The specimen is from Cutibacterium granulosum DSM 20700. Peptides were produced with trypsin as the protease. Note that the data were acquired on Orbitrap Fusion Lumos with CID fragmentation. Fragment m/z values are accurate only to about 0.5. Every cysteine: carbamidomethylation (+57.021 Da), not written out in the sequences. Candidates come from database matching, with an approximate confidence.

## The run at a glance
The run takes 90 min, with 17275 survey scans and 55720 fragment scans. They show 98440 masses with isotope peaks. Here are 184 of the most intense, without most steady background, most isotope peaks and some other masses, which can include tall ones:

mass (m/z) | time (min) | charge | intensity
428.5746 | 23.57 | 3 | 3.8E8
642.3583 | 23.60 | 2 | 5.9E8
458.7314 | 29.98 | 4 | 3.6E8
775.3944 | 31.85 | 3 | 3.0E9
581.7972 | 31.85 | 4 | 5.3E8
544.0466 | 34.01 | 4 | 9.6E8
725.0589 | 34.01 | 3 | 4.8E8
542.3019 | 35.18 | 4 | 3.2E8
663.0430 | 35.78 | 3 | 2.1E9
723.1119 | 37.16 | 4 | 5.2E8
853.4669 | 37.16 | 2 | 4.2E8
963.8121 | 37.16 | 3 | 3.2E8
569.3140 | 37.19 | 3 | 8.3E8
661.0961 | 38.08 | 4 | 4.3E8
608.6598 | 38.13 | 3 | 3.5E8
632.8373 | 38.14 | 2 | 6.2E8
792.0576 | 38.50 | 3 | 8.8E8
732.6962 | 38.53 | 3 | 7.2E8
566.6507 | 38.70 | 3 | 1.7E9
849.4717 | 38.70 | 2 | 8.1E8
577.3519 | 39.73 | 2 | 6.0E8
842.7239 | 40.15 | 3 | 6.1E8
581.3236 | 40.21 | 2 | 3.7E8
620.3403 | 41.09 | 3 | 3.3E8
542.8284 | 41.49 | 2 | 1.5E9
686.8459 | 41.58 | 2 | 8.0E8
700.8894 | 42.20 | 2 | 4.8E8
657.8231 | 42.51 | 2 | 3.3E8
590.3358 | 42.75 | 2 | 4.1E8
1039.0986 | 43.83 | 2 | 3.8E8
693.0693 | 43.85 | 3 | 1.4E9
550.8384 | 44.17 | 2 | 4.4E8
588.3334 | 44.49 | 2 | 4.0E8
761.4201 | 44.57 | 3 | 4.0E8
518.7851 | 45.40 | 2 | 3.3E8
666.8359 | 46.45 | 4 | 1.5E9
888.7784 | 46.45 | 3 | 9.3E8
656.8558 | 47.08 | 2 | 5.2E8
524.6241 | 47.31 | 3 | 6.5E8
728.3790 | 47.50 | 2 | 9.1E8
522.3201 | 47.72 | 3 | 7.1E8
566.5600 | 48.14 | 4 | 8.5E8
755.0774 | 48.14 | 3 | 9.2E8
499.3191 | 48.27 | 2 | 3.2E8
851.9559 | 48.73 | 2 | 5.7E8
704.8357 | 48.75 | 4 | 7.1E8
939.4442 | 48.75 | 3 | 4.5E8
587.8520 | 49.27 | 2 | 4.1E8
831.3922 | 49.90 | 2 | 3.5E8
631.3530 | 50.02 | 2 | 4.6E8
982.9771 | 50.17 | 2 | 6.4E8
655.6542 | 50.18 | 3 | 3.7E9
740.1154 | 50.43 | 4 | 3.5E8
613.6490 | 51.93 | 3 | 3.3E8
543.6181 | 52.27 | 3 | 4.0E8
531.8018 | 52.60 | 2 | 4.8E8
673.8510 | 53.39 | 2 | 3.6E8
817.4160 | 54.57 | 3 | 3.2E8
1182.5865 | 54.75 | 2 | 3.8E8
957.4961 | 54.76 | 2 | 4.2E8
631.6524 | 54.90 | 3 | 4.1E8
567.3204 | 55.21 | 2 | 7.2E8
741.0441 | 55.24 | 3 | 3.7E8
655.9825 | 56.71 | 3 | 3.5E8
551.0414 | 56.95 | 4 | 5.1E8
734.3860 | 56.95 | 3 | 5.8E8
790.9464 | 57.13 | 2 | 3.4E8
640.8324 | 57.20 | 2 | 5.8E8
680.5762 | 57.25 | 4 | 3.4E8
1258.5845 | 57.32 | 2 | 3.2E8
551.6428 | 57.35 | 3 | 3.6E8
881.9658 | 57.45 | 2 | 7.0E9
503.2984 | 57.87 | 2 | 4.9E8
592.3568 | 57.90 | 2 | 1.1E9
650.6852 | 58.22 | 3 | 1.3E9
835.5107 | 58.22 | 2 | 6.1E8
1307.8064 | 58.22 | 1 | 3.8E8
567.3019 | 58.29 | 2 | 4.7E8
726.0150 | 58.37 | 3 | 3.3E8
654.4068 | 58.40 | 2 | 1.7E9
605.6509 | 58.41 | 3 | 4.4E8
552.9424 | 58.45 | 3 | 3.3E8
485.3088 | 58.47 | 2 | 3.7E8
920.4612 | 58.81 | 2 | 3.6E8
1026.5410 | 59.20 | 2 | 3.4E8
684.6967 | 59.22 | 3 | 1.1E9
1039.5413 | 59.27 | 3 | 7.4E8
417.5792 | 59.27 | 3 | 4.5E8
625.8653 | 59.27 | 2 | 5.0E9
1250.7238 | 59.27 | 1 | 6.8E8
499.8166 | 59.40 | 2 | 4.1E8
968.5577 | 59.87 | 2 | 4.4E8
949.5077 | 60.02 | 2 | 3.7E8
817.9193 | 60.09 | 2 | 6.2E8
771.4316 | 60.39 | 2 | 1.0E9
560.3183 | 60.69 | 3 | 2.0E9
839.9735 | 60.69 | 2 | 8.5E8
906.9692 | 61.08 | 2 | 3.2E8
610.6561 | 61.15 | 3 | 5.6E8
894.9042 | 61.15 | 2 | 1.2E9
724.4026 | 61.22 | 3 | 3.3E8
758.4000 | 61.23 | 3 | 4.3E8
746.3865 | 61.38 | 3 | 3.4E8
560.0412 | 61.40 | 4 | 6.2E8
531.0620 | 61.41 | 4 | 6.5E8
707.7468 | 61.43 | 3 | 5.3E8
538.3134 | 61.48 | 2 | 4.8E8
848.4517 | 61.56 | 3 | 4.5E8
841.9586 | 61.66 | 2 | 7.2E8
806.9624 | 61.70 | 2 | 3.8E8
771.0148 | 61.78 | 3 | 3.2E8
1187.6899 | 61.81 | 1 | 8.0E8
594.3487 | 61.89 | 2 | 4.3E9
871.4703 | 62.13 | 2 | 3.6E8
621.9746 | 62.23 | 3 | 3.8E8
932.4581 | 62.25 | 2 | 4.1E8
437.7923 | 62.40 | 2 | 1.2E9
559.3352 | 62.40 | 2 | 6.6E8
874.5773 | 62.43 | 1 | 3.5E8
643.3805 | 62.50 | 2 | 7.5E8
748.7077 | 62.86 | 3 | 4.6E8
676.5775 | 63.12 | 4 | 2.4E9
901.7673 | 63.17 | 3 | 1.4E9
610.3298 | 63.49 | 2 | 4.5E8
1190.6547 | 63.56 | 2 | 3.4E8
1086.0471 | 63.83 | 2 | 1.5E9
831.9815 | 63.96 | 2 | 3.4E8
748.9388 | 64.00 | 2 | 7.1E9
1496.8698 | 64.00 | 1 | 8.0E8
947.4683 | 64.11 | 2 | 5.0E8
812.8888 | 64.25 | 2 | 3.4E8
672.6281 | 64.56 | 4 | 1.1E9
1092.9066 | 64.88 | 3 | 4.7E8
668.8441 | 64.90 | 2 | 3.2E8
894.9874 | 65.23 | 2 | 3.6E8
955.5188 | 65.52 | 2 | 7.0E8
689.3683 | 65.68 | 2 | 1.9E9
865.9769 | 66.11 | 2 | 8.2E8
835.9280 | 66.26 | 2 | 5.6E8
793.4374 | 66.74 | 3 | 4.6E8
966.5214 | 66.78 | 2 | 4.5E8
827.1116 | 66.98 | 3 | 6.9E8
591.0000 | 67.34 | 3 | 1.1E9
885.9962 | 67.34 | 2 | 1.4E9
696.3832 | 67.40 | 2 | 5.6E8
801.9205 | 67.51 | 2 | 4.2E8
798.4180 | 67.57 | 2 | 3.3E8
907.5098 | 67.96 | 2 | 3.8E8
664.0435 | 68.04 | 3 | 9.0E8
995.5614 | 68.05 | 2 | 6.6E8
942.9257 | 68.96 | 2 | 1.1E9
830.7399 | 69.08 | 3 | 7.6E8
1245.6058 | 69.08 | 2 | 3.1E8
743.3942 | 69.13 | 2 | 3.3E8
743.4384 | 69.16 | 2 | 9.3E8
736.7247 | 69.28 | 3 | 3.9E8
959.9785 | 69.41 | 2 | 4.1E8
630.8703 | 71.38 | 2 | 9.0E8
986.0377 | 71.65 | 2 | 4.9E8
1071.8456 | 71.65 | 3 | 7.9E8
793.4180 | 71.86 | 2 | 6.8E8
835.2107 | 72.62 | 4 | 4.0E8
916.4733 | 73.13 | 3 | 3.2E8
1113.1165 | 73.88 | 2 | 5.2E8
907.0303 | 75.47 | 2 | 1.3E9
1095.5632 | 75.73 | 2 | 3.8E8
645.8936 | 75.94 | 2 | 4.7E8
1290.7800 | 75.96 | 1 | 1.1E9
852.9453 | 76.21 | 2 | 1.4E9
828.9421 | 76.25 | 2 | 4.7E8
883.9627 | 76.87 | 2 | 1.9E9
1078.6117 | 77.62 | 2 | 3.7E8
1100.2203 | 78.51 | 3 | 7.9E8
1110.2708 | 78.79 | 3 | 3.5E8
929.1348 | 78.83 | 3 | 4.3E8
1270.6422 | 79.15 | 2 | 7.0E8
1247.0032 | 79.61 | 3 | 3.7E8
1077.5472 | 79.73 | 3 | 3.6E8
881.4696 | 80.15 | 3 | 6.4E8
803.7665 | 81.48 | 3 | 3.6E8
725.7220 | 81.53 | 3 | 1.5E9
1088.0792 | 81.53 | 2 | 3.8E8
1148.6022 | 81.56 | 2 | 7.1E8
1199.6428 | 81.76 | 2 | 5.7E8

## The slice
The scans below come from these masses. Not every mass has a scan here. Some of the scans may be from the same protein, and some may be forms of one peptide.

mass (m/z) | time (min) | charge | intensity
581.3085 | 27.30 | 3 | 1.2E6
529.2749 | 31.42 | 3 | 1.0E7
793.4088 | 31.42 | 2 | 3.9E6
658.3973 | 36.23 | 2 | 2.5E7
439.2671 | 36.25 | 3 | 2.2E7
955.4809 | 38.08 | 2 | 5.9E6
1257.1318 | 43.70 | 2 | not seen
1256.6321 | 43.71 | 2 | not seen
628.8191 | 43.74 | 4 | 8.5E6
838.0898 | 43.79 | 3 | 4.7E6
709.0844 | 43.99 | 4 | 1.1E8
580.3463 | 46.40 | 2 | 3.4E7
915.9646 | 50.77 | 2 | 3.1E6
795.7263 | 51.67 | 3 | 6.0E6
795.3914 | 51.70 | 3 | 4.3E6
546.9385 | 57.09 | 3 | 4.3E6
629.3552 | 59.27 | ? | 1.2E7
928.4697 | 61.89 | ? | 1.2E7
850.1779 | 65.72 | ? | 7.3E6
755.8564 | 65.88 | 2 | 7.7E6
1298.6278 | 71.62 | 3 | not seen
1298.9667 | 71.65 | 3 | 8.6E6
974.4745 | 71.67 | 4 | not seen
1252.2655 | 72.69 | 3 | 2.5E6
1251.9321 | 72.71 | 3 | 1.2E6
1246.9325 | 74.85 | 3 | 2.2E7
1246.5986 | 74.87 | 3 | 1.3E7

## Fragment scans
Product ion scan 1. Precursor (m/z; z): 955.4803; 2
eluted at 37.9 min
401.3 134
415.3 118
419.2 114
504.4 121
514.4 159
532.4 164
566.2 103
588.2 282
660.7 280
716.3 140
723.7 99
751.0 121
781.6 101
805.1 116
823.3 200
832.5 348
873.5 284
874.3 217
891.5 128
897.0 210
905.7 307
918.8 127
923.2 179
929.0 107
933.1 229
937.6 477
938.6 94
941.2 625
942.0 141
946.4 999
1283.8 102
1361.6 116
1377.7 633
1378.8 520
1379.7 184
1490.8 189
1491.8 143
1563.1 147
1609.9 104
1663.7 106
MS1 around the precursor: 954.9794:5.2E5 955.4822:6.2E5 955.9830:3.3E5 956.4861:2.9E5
Labelled peaks: no ion series assigned
Peptide matches: unknown

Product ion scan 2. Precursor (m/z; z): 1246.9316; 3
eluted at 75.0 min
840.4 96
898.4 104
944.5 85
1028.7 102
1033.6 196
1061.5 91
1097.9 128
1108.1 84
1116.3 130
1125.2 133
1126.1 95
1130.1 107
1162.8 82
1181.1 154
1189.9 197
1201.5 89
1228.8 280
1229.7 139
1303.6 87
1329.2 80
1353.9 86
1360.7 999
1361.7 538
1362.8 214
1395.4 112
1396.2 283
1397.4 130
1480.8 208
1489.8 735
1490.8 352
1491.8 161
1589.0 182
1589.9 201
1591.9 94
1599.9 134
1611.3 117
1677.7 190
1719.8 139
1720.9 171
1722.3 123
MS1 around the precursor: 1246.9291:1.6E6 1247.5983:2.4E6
Labelled peaks: 1033.6 -> y9, 1360.7 -> y12 +PTE, 1489.8 -> y13 +E, 1719.8 -> y15 +MV, 1589.0 -> y29²⁺, 1480.8 -> b13, 1125.2 -> b21²⁺, 1189.9 -> b22²⁺ +E, 1116.3 -> b21-H2O²⁺, 1361.7 -> y12 iso1, 1490.8 -> y13 iso1, 1720.9 -> y15 iso1
Peptide matches:
1. LIDYGFHAPTMSFPVAGTLMVEPTESEDLAEVDR at M+1, probability 90%

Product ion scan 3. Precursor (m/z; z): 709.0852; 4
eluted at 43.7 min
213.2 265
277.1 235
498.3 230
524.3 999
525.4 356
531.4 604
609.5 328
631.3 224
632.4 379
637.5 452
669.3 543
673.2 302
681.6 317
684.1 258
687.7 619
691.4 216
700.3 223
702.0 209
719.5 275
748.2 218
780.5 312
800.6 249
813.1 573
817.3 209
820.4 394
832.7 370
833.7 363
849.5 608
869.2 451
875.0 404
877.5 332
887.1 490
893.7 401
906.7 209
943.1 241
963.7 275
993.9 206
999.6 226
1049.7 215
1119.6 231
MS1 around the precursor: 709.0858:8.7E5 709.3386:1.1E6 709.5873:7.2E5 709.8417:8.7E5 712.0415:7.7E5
Labelled peaks: 869.2 -> y22³⁺, 691.4 -> b6, 820.4 -> b7 +E, 1049.7 -> b9 +KT
Peptide matches:
1. LDMPAYEKTTPVLNSNEDFTPWHQ, probability 60%

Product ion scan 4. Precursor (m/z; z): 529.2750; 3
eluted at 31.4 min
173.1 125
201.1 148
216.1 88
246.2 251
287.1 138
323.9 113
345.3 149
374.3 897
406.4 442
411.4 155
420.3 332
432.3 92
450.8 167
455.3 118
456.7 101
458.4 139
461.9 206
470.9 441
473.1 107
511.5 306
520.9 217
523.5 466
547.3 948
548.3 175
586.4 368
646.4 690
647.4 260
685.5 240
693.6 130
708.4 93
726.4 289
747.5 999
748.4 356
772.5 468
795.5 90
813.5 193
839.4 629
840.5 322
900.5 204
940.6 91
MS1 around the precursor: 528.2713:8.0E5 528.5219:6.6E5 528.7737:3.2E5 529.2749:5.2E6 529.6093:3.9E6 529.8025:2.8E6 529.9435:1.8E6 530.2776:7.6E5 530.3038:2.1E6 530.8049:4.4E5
Labelled peaks: 432.3 -> y4, 547.3 -> y5 +D, 646.4 -> y6 +V, 323.9 -> y6²⁺, 747.5 -> y7 +T, 374.3 -> y7²⁺, 693.6 -> y13²⁺, 726.4 -> b7, 839.4 -> b8 +I, 420.3 -> b8²⁺, 940.6 -> b9 +T, 470.9 -> b9²⁺, 900.5 -> y9-NH3, 708.4 -> b7-H2O, 461.9 -> b9-H2O²⁺, 511.5 -> b10-H2O²⁺, 173.1 -> a2, 411.4 -> b8-H2O²⁺ or a4, 523.5 -> precursor-H2O³⁺, 548.3 -> y5 iso1, 647.4 -> y6 iso1, 748.4 -> y7 iso1, 840.5 -> b8 iso1
Peptide matches:
1. SLTHETGITVDDVAK, probability 90%

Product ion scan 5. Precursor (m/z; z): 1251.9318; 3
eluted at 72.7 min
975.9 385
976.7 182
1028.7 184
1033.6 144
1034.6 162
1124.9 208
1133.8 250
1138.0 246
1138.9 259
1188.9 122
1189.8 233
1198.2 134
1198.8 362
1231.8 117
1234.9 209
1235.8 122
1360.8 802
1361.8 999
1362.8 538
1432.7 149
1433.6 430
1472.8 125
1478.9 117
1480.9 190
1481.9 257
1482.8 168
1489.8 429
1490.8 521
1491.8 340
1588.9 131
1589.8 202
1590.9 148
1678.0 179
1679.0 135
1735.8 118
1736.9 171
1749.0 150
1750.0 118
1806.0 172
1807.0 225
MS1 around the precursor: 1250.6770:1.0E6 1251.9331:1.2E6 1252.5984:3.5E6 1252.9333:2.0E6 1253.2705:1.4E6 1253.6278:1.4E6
Labelled peaks: 1033.6 -> y9, 1360.8 -> y12 +PTE, 1489.8 -> y13 +E, 1588.9 -> y14 +V, 1735.8 -> y15 +M[Oxidation], 975.9 -> y17²⁺ +TL, 1138.0 -> y21²⁺, 1480.9 -> b13, 1472.8 -> y13-NH3, 1188.9 -> b22-H2O²⁺
Peptide matches:
1. LIDYGFHAPTMSFPVAGTLM[Oxidation]VEPTESEDLAEVDR, probability 50%
2. LIDYGFHAPTM[Oxidation]SFPVAGTLMVEPTESEDLAEVDR, probability 5%

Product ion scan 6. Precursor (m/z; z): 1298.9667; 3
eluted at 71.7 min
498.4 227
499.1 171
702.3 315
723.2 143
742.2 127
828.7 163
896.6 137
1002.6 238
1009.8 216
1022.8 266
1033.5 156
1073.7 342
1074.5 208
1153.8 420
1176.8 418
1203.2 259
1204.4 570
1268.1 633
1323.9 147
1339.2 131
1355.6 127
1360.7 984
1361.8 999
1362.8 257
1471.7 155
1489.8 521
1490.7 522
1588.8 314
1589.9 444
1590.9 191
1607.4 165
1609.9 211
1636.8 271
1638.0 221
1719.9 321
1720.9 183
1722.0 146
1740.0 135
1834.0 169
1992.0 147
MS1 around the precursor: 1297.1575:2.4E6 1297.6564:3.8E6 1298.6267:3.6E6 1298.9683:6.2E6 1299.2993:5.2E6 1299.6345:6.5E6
Labelled peaks: 702.3 -> y6, 1033.5 -> y9 +SED, 1360.7 -> y12 +PTE, 1588.8 -> y14 +VE, 1719.9 -> y15 +M, 498.4 -> b4, 1002.6 -> b8, 1073.7 -> b9 +A, 1636.8 -> b14, 1153.8 -> b21²⁺, 1268.1 -> b23²⁺ +VE, 1022.8 -> b19-H2O²⁺ or y19-H2O²⁺, 1203.2 -> y22²⁺ or b22²⁺, 1471.7 -> b13-H2O or y13-H2O, 1489.8 -> b13 or y13, 1074.5 -> b9 iso1, 1361.8 -> y12 iso1, 1638.0 -> b14 iso1, 1720.9 -> y15 iso1
Peptide matches:
1. RLIDYGFHAPTMSFPVAGTLMVEPTESEDLAEVDR at M+1, probability 90%

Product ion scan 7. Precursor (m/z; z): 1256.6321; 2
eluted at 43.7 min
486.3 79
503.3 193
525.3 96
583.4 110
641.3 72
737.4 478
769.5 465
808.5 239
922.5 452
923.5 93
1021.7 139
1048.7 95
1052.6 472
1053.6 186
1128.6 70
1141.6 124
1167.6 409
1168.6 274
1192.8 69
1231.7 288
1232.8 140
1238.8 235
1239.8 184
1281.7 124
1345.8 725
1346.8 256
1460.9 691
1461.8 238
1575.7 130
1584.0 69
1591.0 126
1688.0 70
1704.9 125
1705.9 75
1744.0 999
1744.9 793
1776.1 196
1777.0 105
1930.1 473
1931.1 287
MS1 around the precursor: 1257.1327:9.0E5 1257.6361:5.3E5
Labelled peaks: 503.3 -> y4, 737.4 -> y6 +PH, 808.5 -> y7 +A, 922.5 -> y8 +N, 1021.7 -> y9 +V, 1231.7 -> y11 +PL, 1345.8 -> y12 +N, 1460.9 -> y13 +D, 1575.7 -> y14 +D, 1744.0 -> y16 +PA, 1930.1 -> y17 +W, 1192.8 -> y22²⁺, 583.4 -> b6, 769.5 -> b7 +W, 1052.6 -> b10 +PAD, 1167.6 -> b11 +D, 1281.7 -> b12 +N, 641.3 -> b12²⁺, 1591.0 -> b15 +PLV, 1704.9 -> b16 +N, 1776.1 -> b17 +A, 486.3 -> y4-NH3, 1688.0 -> b16-NH3, 923.5 -> y8 iso1, 1053.6 -> b10 iso1, 1168.6 -> b11 iso1, 1232.8 -> y11 iso1, 1346.8 -> y12 iso1, 1461.8 -> y13 iso1, 1705.9 -> b16 iso1, 1744.9 -> y16 iso1, 1777.0 -> b17 iso1, 1931.1 -> y17 iso1
Peptide matches:
1. KVQAGVWPADDNPLVNAPHPACR, probability 99%

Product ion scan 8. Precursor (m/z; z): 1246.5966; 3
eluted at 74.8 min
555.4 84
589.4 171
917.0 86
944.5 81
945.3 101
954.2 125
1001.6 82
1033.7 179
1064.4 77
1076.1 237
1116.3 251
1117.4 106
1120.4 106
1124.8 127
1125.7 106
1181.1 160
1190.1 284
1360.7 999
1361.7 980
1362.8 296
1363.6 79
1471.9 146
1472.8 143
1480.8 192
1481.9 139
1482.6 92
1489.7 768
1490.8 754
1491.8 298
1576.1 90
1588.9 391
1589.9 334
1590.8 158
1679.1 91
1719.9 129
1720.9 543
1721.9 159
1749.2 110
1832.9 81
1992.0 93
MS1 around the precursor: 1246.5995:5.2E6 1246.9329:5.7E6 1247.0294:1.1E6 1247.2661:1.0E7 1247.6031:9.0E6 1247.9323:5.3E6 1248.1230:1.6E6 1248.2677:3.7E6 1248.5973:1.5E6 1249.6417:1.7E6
Labelled peaks: 589.4 -> y5, 1033.7 -> y9, 1360.7 -> y12 +PTE, 1489.7 -> y13 +E, 1588.9 -> y14 +V, 1719.9 -> y15 +M, 1832.9 -> y16 +L, 917.0 -> y16²⁺, 1480.8 -> b13, 944.5 -> b18-H2O²⁺, 1116.3 -> b21-H2O²⁺, 1361.7 -> y12 iso1, 1481.9 -> b13 iso1, 1490.8 -> y13 iso1, 1589.9 -> y14 iso1
Peptide matches:
1. LIDYGFHAPTMSFPVAGTLMVEPTESEDLAEVDR, probability 90%

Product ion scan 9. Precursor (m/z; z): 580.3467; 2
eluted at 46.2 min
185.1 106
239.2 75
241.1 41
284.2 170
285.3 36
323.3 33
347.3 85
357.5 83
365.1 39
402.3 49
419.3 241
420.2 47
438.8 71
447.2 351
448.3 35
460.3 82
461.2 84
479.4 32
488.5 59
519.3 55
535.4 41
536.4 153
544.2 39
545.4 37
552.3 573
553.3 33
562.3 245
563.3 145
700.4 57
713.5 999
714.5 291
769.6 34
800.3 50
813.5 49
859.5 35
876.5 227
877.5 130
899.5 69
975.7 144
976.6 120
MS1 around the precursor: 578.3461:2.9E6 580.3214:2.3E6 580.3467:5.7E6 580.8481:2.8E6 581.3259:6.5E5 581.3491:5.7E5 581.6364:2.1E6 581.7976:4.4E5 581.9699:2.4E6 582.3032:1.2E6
Labelled peaks: 347.3 -> y3 +ATR, 460.3 -> y4 +I, 713.5 -> y7 +PGV, 357.5 -> y7²⁺, 876.5 -> y8 +Y, 438.8 -> y8²⁺, 975.7 -> y9 +V, 488.5 -> y9²⁺, 185.1 -> b2 +LA, 284.2 -> b3 +V, 447.2 -> b4 +Y, 544.2 -> b5 +P, 700.4 -> b7 +GV, 813.5 -> b8 +I, 859.5 -> y8-NH3, 479.4 -> y9-H2O²⁺, 419.3 -> a4, 448.3 -> b4 iso1, 714.5 -> y7 iso1, 877.5 -> y8 iso1
Peptide matches:
1. LAVYPGVIATR, probability 99%

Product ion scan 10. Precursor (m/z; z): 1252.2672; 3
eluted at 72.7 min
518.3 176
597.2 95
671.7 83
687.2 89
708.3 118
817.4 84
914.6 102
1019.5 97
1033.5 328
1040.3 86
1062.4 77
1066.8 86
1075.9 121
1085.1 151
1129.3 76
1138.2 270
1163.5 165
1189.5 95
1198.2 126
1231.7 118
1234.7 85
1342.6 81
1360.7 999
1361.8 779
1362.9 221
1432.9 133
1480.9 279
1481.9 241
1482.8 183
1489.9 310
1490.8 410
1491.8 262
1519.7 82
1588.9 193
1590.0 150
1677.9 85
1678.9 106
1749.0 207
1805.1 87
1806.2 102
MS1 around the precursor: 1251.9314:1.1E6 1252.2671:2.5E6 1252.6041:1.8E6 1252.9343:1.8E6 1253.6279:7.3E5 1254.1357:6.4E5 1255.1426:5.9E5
Labelled peaks: 518.3 -> y4, 817.4 -> y7 +DLA, 1033.5 -> y9 +SE, 1360.7 -> y12 +PTE, 1489.9 -> y13 +E, 1588.9 -> y14 +V, 1480.9 -> b13, 1805.1 -> b17, 1342.6 -> y12-H2O, 1361.8 -> y12 iso1, 1481.9 -> b13 iso1, 1590.0 -> y14 iso1, 1806.2 -> b17 iso1
Peptide matches:
1. LIDYGFHAPTMSFPVAGTLM[Oxidation]VEPTESEDLAEVDR at M+1, probability 30%
2. LIDYGFHAPTM[Oxidation]SFPVAGTLMVEPTESEDLAEVDR at M+1, probability 30%

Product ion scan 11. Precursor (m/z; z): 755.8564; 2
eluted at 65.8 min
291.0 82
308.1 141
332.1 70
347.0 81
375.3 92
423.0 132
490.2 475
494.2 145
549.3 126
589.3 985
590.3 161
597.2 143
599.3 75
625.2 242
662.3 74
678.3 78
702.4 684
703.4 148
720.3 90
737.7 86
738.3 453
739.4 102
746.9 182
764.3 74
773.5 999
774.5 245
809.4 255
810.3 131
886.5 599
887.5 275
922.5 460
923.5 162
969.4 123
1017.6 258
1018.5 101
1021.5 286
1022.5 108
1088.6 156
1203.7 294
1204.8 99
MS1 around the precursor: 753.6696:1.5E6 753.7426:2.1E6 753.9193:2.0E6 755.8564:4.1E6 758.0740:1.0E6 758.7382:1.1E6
Labelled peaks: 375.3 -> y3 +EAR, 490.2 -> y4 +D, 589.3 -> y5 +V, 702.4 -> y6 +I, 773.5 -> y7 +A, 886.5 -> y8 +L, 1017.6 -> y9 +M, 1088.6 -> y10 +A, 1203.7 -> y11 +D, 308.1 -> b2 +FC, 423.0 -> b3 +D, 494.2 -> b4 +A, 625.2 -> b5 +M, 738.3 -> b6 +L, 809.4 -> b7 +A, 922.5 -> b8 +I, 1021.5 -> b9 +V, 720.3 -> b6-H2O, 597.2 -> a5, 746.9 -> precursor-H2O²⁺, 590.3 -> y5 iso1, 703.4 -> y6 iso1, 739.4 -> b6 iso1, 774.5 -> y7 iso1, 810.3 -> b7 iso1, 887.5 -> y8 iso1, 923.5 -> b8 iso1, 1018.5 -> y9 iso1, 1022.5 -> b9 iso1, 1204.8 -> y11 iso1
Peptide matches:
1. FCDAMLAIVDEAR, probability 99%

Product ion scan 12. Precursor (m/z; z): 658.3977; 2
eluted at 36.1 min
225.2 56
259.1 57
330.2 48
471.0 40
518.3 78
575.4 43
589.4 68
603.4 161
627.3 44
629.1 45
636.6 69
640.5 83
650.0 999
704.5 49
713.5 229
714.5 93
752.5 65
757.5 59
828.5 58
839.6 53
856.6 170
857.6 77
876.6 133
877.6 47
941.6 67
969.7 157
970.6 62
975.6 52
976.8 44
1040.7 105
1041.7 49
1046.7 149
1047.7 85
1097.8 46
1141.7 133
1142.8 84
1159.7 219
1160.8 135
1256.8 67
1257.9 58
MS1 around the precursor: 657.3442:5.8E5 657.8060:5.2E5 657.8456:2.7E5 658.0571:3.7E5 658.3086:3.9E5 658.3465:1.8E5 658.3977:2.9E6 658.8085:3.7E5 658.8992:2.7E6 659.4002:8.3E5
Against scan 9, this peptide measures about 156.10 Da heavier. Shared peaks include scan 9's y7, y8 and y9. Shifted by that mass: scan 9's b4 to 603.4 (b5 here), b7 to 856.6 (b8 here), b8 to 969.7 (b9 here).
Labelled peaks: 713.5 -> y7, 876.6 -> y8 +Y, 975.6 -> y9 +V, 1046.7 -> y10 +A, 1159.7 -> y11 +L, 603.4 -> b5, 757.5 -> b7 +PG, 856.6 -> b8 +V, 969.7 -> b9 +I, 1040.7 -> b10 +A, 1141.7 -> b11 +T, 330.2 -> y3-NH3, 839.6 -> b8-NH3, 575.4 -> a5, 828.5 -> a8, 941.6 -> a9, 714.5 -> y7 iso1, 857.6 -> b8 iso1, 877.6 -> y8 iso1, 970.6 -> b9 iso1, 1041.7 -> b10 iso1, 1047.7 -> y10 iso1, 1142.8 -> b11 iso1, 1160.8 -> y11 iso1
Peptide matches:
1. RLAVYPGVIATR, probability 99%

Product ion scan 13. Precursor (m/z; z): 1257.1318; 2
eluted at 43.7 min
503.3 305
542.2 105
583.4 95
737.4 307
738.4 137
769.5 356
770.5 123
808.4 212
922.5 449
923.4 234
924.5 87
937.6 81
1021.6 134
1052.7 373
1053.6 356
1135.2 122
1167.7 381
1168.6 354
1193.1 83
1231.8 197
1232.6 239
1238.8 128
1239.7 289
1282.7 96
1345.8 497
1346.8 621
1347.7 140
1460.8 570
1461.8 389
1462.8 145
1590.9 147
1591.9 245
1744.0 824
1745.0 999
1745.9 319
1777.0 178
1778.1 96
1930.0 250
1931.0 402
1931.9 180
Labelled peaks: 503.3 -> y4, 737.4 -> y6 +PH, 808.4 -> y7 +A, 922.5 -> y8 +N, 1021.6 -> y9 +V, 1231.8 -> y11 +PL, 1346.8 -> y12 +N[Deamidated], 1461.8 -> y13 +D, 1745.0 -> y16 +PAD, 1931.0 -> y17 +W, 1193.1 -> y22²⁺, 583.4 -> b6, 769.5 -> b7 +W, 937.6 -> b9 +PA, 1052.7 -> b10 +D, 1167.7 -> b11 +D, 1282.7 -> b12 +N[Deamidated], 1591.9 -> b15 +PLV, 1777.0 -> b17 +NA, 738.4 -> y6 iso1, 770.5 -> b7 iso1, 923.4 -> y8 iso1, 1168.6 -> b11 iso1, 1347.7 -> y12 iso1, 1462.8 -> y13 iso1, 1745.9 -> y16 iso1, 1778.1 -> b17 iso1, 1931.9 -> y17 iso1
Peptide matches:
1. KVQAGVWPADDN[Deamidated]PLVNAPHPACR, probability 50%
2. KVQAGVWPADDNPLVNAPHPACR at M+1, probability 30%

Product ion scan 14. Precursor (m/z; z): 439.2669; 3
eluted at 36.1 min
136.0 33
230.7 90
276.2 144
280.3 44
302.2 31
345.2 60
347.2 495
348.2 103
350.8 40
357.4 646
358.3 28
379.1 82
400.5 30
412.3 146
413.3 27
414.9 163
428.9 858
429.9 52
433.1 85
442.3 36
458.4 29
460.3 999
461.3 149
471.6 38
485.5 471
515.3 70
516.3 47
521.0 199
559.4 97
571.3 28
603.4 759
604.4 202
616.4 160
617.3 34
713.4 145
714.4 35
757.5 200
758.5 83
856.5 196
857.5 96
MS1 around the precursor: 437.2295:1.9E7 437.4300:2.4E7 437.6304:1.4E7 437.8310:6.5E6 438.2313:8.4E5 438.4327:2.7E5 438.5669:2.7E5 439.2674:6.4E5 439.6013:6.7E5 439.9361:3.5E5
Same neutral mass as scan 12, at another charge and at about the same time. Recurring here: that scan's b5, b7, b8 and y7.
Labelled peaks: 276.2 -> y2 +TR, 347.2 -> y3 +A, 460.3 -> y4 +I, 230.7 -> y4²⁺, 559.4 -> y5 +V, 280.3 -> y5²⁺, 616.4 -> y6 +G, 713.4 -> y7 +P, 357.4 -> y7²⁺, 603.4 -> b5, 302.2 -> b5²⁺, 350.8 -> b6²⁺ +P, 757.5 -> b7 +G, 379.1 -> b7²⁺, 856.5 -> b8 +V, 428.9 -> b8²⁺, 485.5 -> b9²⁺ +I, 521.0 -> b10²⁺ +A, 442.3 -> y4-H2O, 412.3 -> a4, 136.0 -> imm(Y), 461.3 -> y4 iso1, 604.4 -> b5 iso1, 617.3 -> y6 iso1, 714.4 -> y7 iso1, 758.5 -> b7 iso1, 857.5 -> b8 iso1
Peptide matches:
1. RLAVYPGVIATR, probability 99%

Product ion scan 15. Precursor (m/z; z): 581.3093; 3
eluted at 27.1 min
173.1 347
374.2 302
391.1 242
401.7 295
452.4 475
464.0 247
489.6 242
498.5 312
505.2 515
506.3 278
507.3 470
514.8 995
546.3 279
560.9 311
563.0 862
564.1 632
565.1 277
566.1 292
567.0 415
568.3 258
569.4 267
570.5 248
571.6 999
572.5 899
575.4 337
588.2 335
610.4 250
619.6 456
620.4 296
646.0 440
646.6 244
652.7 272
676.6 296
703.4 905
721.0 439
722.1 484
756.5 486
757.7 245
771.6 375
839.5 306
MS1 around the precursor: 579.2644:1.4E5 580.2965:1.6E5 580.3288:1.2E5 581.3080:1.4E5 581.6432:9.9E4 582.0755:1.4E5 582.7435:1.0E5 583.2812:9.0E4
Relative to scan 4, the neutral mass is about 156.10 Da heavier. Recurring here: scan 4's b8. Shifted by that mass, divided by the ion's charge: that scan's y4 to 588.2 (y5 here), y5 to 703.4 (y6 here), y6²⁺ to 401.7 (y7²⁺ here), y7²⁺ to 452.4 (y8²⁺ here), y13²⁺ to 771.6 (y14²⁺ here).
Labelled peaks: 374.2 -> y3 +AKR, 588.2 -> y5 +DV, 703.4 -> y6 +D, 401.7 -> y7²⁺ +V, 452.4 -> y8²⁺ +T, 652.7 -> y12²⁺, 721.0 -> y13²⁺ +H, 771.6 -> y14²⁺ +T, 514.8 -> y14³⁺, 568.3 -> b5, 839.5 -> b8 +TGI, 173.1 -> a2, 575.4 -> precursor-H2O³⁺
Peptide matches:
1. SLTHETGITVDDVAKR, probability 99%

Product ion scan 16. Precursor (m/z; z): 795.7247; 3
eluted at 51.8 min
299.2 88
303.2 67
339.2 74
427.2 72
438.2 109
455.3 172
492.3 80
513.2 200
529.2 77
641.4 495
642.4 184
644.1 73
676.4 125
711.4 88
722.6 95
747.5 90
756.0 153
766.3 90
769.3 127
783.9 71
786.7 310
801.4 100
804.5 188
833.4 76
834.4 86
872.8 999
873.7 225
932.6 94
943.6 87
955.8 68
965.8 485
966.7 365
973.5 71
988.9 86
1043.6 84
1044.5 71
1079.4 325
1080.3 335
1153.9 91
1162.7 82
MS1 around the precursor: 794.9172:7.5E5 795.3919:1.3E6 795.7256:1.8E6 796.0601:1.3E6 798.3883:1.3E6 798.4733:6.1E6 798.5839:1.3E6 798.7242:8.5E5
Labelled peaks: no ion series assigned
Peptide matches: unidentified

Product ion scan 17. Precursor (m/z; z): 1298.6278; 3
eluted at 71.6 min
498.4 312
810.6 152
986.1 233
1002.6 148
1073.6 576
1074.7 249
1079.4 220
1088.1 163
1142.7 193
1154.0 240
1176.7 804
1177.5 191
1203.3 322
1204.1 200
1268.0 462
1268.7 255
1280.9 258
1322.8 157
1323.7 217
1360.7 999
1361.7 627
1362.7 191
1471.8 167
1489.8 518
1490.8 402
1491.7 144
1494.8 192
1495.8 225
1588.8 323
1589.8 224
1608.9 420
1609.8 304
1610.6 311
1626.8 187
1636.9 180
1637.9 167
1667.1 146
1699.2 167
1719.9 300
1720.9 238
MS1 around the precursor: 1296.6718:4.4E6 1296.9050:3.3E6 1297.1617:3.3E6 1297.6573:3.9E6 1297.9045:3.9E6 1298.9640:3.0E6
Compared with scan 8, the neutral mass is about 156.09 Da heavier. Recurring here: that scan's y12, y14 and y15. Shifted by that mass: scan 8's b13 to 1636.9 (b14 here).
Labelled peaks: 1360.7 -> y12, 1588.8 -> y14 +VE, 1719.9 -> y15 +M, 1699.2 -> y31²⁺, 498.4 -> b4, 1002.6 -> b8, 1073.6 -> b9 +A, 1636.9 -> b14, 1088.1 -> b20²⁺, 1154.0 -> b21²⁺ +M, 1268.0 -> b23²⁺ +VE, 1142.7 -> a10, 1203.3 -> y22²⁺ or b22²⁺, 1471.8 -> b13-H2O or y13-H2O, 1489.8 -> b13 or y13, 1074.7 -> b9 iso1, 1361.7 -> y12 iso1, 1589.8 -> y14 iso1, 1637.9 -> b14 iso1, 1720.9 -> y15 iso1
Peptide matches:
1. RLIDYGFHAPTMSFPVAGTLMVEPTESEDLAEVDR, probability 90%

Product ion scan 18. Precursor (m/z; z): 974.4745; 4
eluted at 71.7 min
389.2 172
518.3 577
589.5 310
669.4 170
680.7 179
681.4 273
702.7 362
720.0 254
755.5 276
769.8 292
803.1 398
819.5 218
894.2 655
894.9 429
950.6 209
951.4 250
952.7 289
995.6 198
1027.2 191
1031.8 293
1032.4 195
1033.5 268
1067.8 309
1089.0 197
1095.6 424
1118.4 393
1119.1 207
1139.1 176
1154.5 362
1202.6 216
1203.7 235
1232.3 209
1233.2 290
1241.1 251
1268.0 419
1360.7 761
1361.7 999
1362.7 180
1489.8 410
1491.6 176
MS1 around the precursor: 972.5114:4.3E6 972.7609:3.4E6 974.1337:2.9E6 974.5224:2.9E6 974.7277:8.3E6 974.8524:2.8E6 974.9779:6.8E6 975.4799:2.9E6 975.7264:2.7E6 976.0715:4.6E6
Labelled peaks: 389.2 -> y3 +VDR, 518.3 -> y4 +E, 589.5 -> y5 +A, 1033.5 -> y9, 1360.7 -> y12 +PTE, 1489.8 -> y13 +E, 1031.8 -> y19²⁺, 819.5 -> b14²⁺, 1032.4 -> b19²⁺, 1089.0 -> b20²⁺ +L, 1154.5 -> b21²⁺ +M, 803.1 -> b22³⁺ +V, 1268.0 -> b23²⁺ +E, 1027.2 -> b28³⁺, 702.7 -> y6 or b12²⁺
Peptide matches:
1. R[Deamidated]LIDYGFHAPTMSFPVAGTLMVEPTESEDLAEVDR, probability 20%
2. RLIDYGFHAPTMSFPVAGTLMVEPTESEDLAEVDR at M+1, probability 10%

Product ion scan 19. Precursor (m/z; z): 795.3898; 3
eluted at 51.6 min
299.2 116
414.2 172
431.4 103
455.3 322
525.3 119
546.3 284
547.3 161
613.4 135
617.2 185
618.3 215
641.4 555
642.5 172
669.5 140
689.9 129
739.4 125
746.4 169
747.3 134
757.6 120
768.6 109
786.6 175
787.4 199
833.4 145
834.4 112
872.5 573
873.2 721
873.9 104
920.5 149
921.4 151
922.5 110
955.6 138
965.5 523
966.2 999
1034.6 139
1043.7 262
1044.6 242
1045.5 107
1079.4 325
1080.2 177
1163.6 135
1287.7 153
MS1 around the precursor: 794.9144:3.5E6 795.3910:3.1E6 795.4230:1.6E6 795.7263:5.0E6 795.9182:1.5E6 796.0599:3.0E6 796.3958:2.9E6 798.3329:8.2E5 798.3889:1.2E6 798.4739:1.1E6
Labelled peaks: 872.5 -> y16²⁺, 965.5 -> y17²⁺ +W, 1043.7 -> y19²⁺ +GV, 1079.4 -> y20²⁺ +A, 299.2 -> b3 +VQA, 455.3 -> b5 +GV, 641.4 -> b6 +W, 873.2 -> b17²⁺, 1034.6 -> y19-H2O²⁺, 613.4 -> a6, 642.5 -> b6 iso1
Peptide matches:
1. VQAGVWPADDNPLVNAPHPACR, probability 60%

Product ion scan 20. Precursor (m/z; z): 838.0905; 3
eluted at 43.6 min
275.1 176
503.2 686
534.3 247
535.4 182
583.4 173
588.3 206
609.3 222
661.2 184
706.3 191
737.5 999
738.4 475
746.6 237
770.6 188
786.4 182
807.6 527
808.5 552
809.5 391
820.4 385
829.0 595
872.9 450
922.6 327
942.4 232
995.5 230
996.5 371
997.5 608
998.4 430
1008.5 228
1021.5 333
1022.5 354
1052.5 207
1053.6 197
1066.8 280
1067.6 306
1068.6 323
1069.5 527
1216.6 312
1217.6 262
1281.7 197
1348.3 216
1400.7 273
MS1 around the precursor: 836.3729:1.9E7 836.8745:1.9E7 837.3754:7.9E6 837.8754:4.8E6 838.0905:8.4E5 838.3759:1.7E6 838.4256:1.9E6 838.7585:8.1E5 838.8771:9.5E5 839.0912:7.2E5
The same neutral mass as scan 7, in a different charge state and at about the same time. The peaks in common include that scan's b6, b10, b12, y4, y6, y7, y8 and y9.
Labelled peaks: 503.2 -> y4, 737.5 -> y6 +PH, 808.5 -> y7 +A, 922.6 -> y8 +N, 1021.5 -> y9 +V, 872.9 -> y16²⁺, 583.4 -> b6, 1052.5 -> b10, 1281.7 -> b12 +DN, 746.6 -> b14²⁺ +PL, 738.4 -> y6 iso1
Peptide matches:
1. KVQAGVWPADDNPLVNAPHPACR, probability 90%

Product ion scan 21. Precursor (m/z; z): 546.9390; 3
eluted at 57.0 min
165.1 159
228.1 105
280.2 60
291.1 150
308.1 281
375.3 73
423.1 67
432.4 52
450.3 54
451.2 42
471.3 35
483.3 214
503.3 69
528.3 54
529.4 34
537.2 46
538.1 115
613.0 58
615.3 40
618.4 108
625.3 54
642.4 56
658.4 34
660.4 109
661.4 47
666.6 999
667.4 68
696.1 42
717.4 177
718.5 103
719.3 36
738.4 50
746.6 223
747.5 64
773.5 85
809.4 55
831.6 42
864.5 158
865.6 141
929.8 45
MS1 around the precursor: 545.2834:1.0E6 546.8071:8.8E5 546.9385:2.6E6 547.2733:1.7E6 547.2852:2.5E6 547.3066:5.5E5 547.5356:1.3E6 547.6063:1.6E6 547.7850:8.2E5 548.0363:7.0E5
Compared with scan 11, the neutral mass is about 128.10 Da heavier. The peaks in common include scan 11's b2, b3, b5 and b7. Shifted by that mass: that scan's y3 to 503.3 (y4 here), y4 to 618.4 (y5 here), y5 to 717.4 (y6 here).
Labelled peaks: 503.3 -> y4, 618.4 -> y5 +D, 717.4 -> y6 +V, 666.6 -> y12²⁺, 746.6 -> y13²⁺ +C, 308.1 -> b2 +FC, 423.1 -> b3 +D, 625.3 -> b5 +AM, 809.4 -> b7 +LA, 291.1 -> b2-NH3, 280.2 -> a2, 718.5 -> y6 iso1
Peptide matches:
1. FCDAMLAIVDEARK, probability 99%

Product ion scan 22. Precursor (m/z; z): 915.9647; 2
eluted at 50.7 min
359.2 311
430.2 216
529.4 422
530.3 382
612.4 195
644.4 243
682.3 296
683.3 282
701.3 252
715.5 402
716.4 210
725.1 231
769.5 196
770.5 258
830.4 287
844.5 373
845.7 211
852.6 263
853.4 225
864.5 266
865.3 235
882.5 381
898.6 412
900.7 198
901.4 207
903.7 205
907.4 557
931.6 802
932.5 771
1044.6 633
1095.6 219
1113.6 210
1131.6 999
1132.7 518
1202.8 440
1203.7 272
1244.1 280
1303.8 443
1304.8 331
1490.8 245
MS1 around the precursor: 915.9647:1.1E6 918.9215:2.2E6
Labelled peaks: 359.2 -> y3 +AIR, 430.2 -> y4 +A, 529.4 -> y5 +V, 644.4 -> y6 +D, 715.5 -> y7 +A, 844.5 -> y8 +E, 931.6 -> y9 +S, 1044.6 -> y10 +L, 1131.6 -> y11 +S, 1202.8 -> y12 +A, 1303.8 -> y13 +T, 1113.6 -> y11-H2O, 612.4 -> b7-NH3, 682.3 -> b8-H2O, 882.5 -> b10-H2O, 907.4 -> precursor-H2O²⁺, 716.4 -> y7 iso1, 1132.7 -> y11 iso1, 1203.7 -> y12 iso1, 1304.8 -> y13 iso1
Peptide matches:
1. AGNVDATASLSEADVAAIR, probability 99%

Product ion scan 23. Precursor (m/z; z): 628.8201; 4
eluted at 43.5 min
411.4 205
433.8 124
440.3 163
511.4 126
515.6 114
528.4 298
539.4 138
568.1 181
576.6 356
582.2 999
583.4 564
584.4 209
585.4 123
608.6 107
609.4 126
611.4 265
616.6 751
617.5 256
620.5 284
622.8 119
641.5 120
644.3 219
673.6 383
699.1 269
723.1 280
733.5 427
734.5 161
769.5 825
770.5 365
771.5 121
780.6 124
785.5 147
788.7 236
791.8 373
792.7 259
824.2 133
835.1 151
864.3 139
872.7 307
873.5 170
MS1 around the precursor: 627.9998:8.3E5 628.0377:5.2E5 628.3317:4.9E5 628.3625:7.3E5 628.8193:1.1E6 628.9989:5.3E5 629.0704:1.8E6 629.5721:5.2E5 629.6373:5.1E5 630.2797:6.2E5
Labelled peaks: 511.4 -> y9²⁺, 616.6 -> y11²⁺ +PL, 673.6 -> y12²⁺ +N, 788.7 -> y14²⁺ +DD, 824.2 -> y15²⁺ +A, 872.7 -> y16²⁺ +P, 582.2 -> y16³⁺, 769.5 -> b7, 433.8 -> b8²⁺ +P, 641.5 -> b12²⁺, 770.5 -> b7 iso1
Peptide matches:
1. KVQAGVWPADDNPLVNAPHPACR, probability 90%

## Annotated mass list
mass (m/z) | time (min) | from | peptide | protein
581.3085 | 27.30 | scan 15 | SLTHETGITVDDVAKR | gcvP
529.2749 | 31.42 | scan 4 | SLTHETGITVDDVAK | gcvP
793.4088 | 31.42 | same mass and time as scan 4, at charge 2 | SLTHETGITVDDVAK | gcvP
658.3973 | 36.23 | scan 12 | RLAVYPGVIATR | gcvP
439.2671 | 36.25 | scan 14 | RLAVYPGVIATR | gcvP
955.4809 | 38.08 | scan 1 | unknown | -
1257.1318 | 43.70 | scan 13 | KVQAGVWPADDN[Deamidated]PLVNAPHPACR (only a guess) | gcvP, if the peptide is right
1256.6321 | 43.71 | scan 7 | KVQAGVWPADDNPLVNAPHPACR | gcvP
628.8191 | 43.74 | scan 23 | KVQAGVWPADDNPLVNAPHPACR | gcvP
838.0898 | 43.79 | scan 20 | KVQAGVWPADDNPLVNAPHPACR | gcvP
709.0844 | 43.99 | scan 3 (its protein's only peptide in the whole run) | LDMPAYEKTTPVLNSNEDFTPWHQ (uncertain) | DUF8175 domain-containing protein (A0A9X5R396), if the peptide is right (rests on one peptide)
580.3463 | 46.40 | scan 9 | LAVYPGVIATR | gcvP
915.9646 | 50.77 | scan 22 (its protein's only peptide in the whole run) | AGNVDATASLSEADVAAIR | Cysteine desulfurase (U1GP40) (rests on one peptide)
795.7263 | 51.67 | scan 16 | unknown | -
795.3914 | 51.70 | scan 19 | VQAGVWPADDNPLVNAPHPACR (uncertain) | gcvP, if the peptide is right
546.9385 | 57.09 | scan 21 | FCDAMLAIVDEARK | gcvP
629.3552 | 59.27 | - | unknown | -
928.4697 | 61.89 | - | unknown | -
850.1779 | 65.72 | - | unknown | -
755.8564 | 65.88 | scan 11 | FCDAMLAIVDEAR | gcvP
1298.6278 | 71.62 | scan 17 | RLIDYGFHAPTMSFPVAGTLMVEPTESEDLAEVDR | gcvP
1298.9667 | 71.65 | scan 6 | RLIDYGFHAPTMSFPVAGTLMVEPTESEDLAEVDR at M+1 | gcvP
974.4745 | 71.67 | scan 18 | R[Deamidated]LIDYGFHAPTMSFPVAGTLMVEPTESEDLAEVDR (only a guess) | gcvP, if the peptide is right
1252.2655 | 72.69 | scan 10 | LIDYGFHAPTMSFPVAGTLM[Oxidation]VEPTESEDLAEVDR at M+1 (only a guess) | gcvP, if the peptide is right
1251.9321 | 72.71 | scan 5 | LIDYGFHAPTMSFPVAGTLM[Oxidation]VEPTESEDLAEVDR (uncertain) | gcvP, if the peptide is right
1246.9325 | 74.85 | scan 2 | LIDYGFHAPTMSFPVAGTLMVEPTESEDLAEVDR at M+1 | gcvP
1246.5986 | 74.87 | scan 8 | LIDYGFHAPTMSFPVAGTLMVEPTESEDLAEVDR | gcvP

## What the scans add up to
- Scans 2, 4, 6, 7, 8, 9, 11, 12, 14, 15, 17, 20, 21 and 23: 9 peptides of Glycine dehydrogenase (decarboxylating) (gcvP, A0A9X5LVM4). These scans cover residues 842-927 and 939-950 of its 1002 residues. Scans 5, 10, 13, 18 and 19 may belong here too.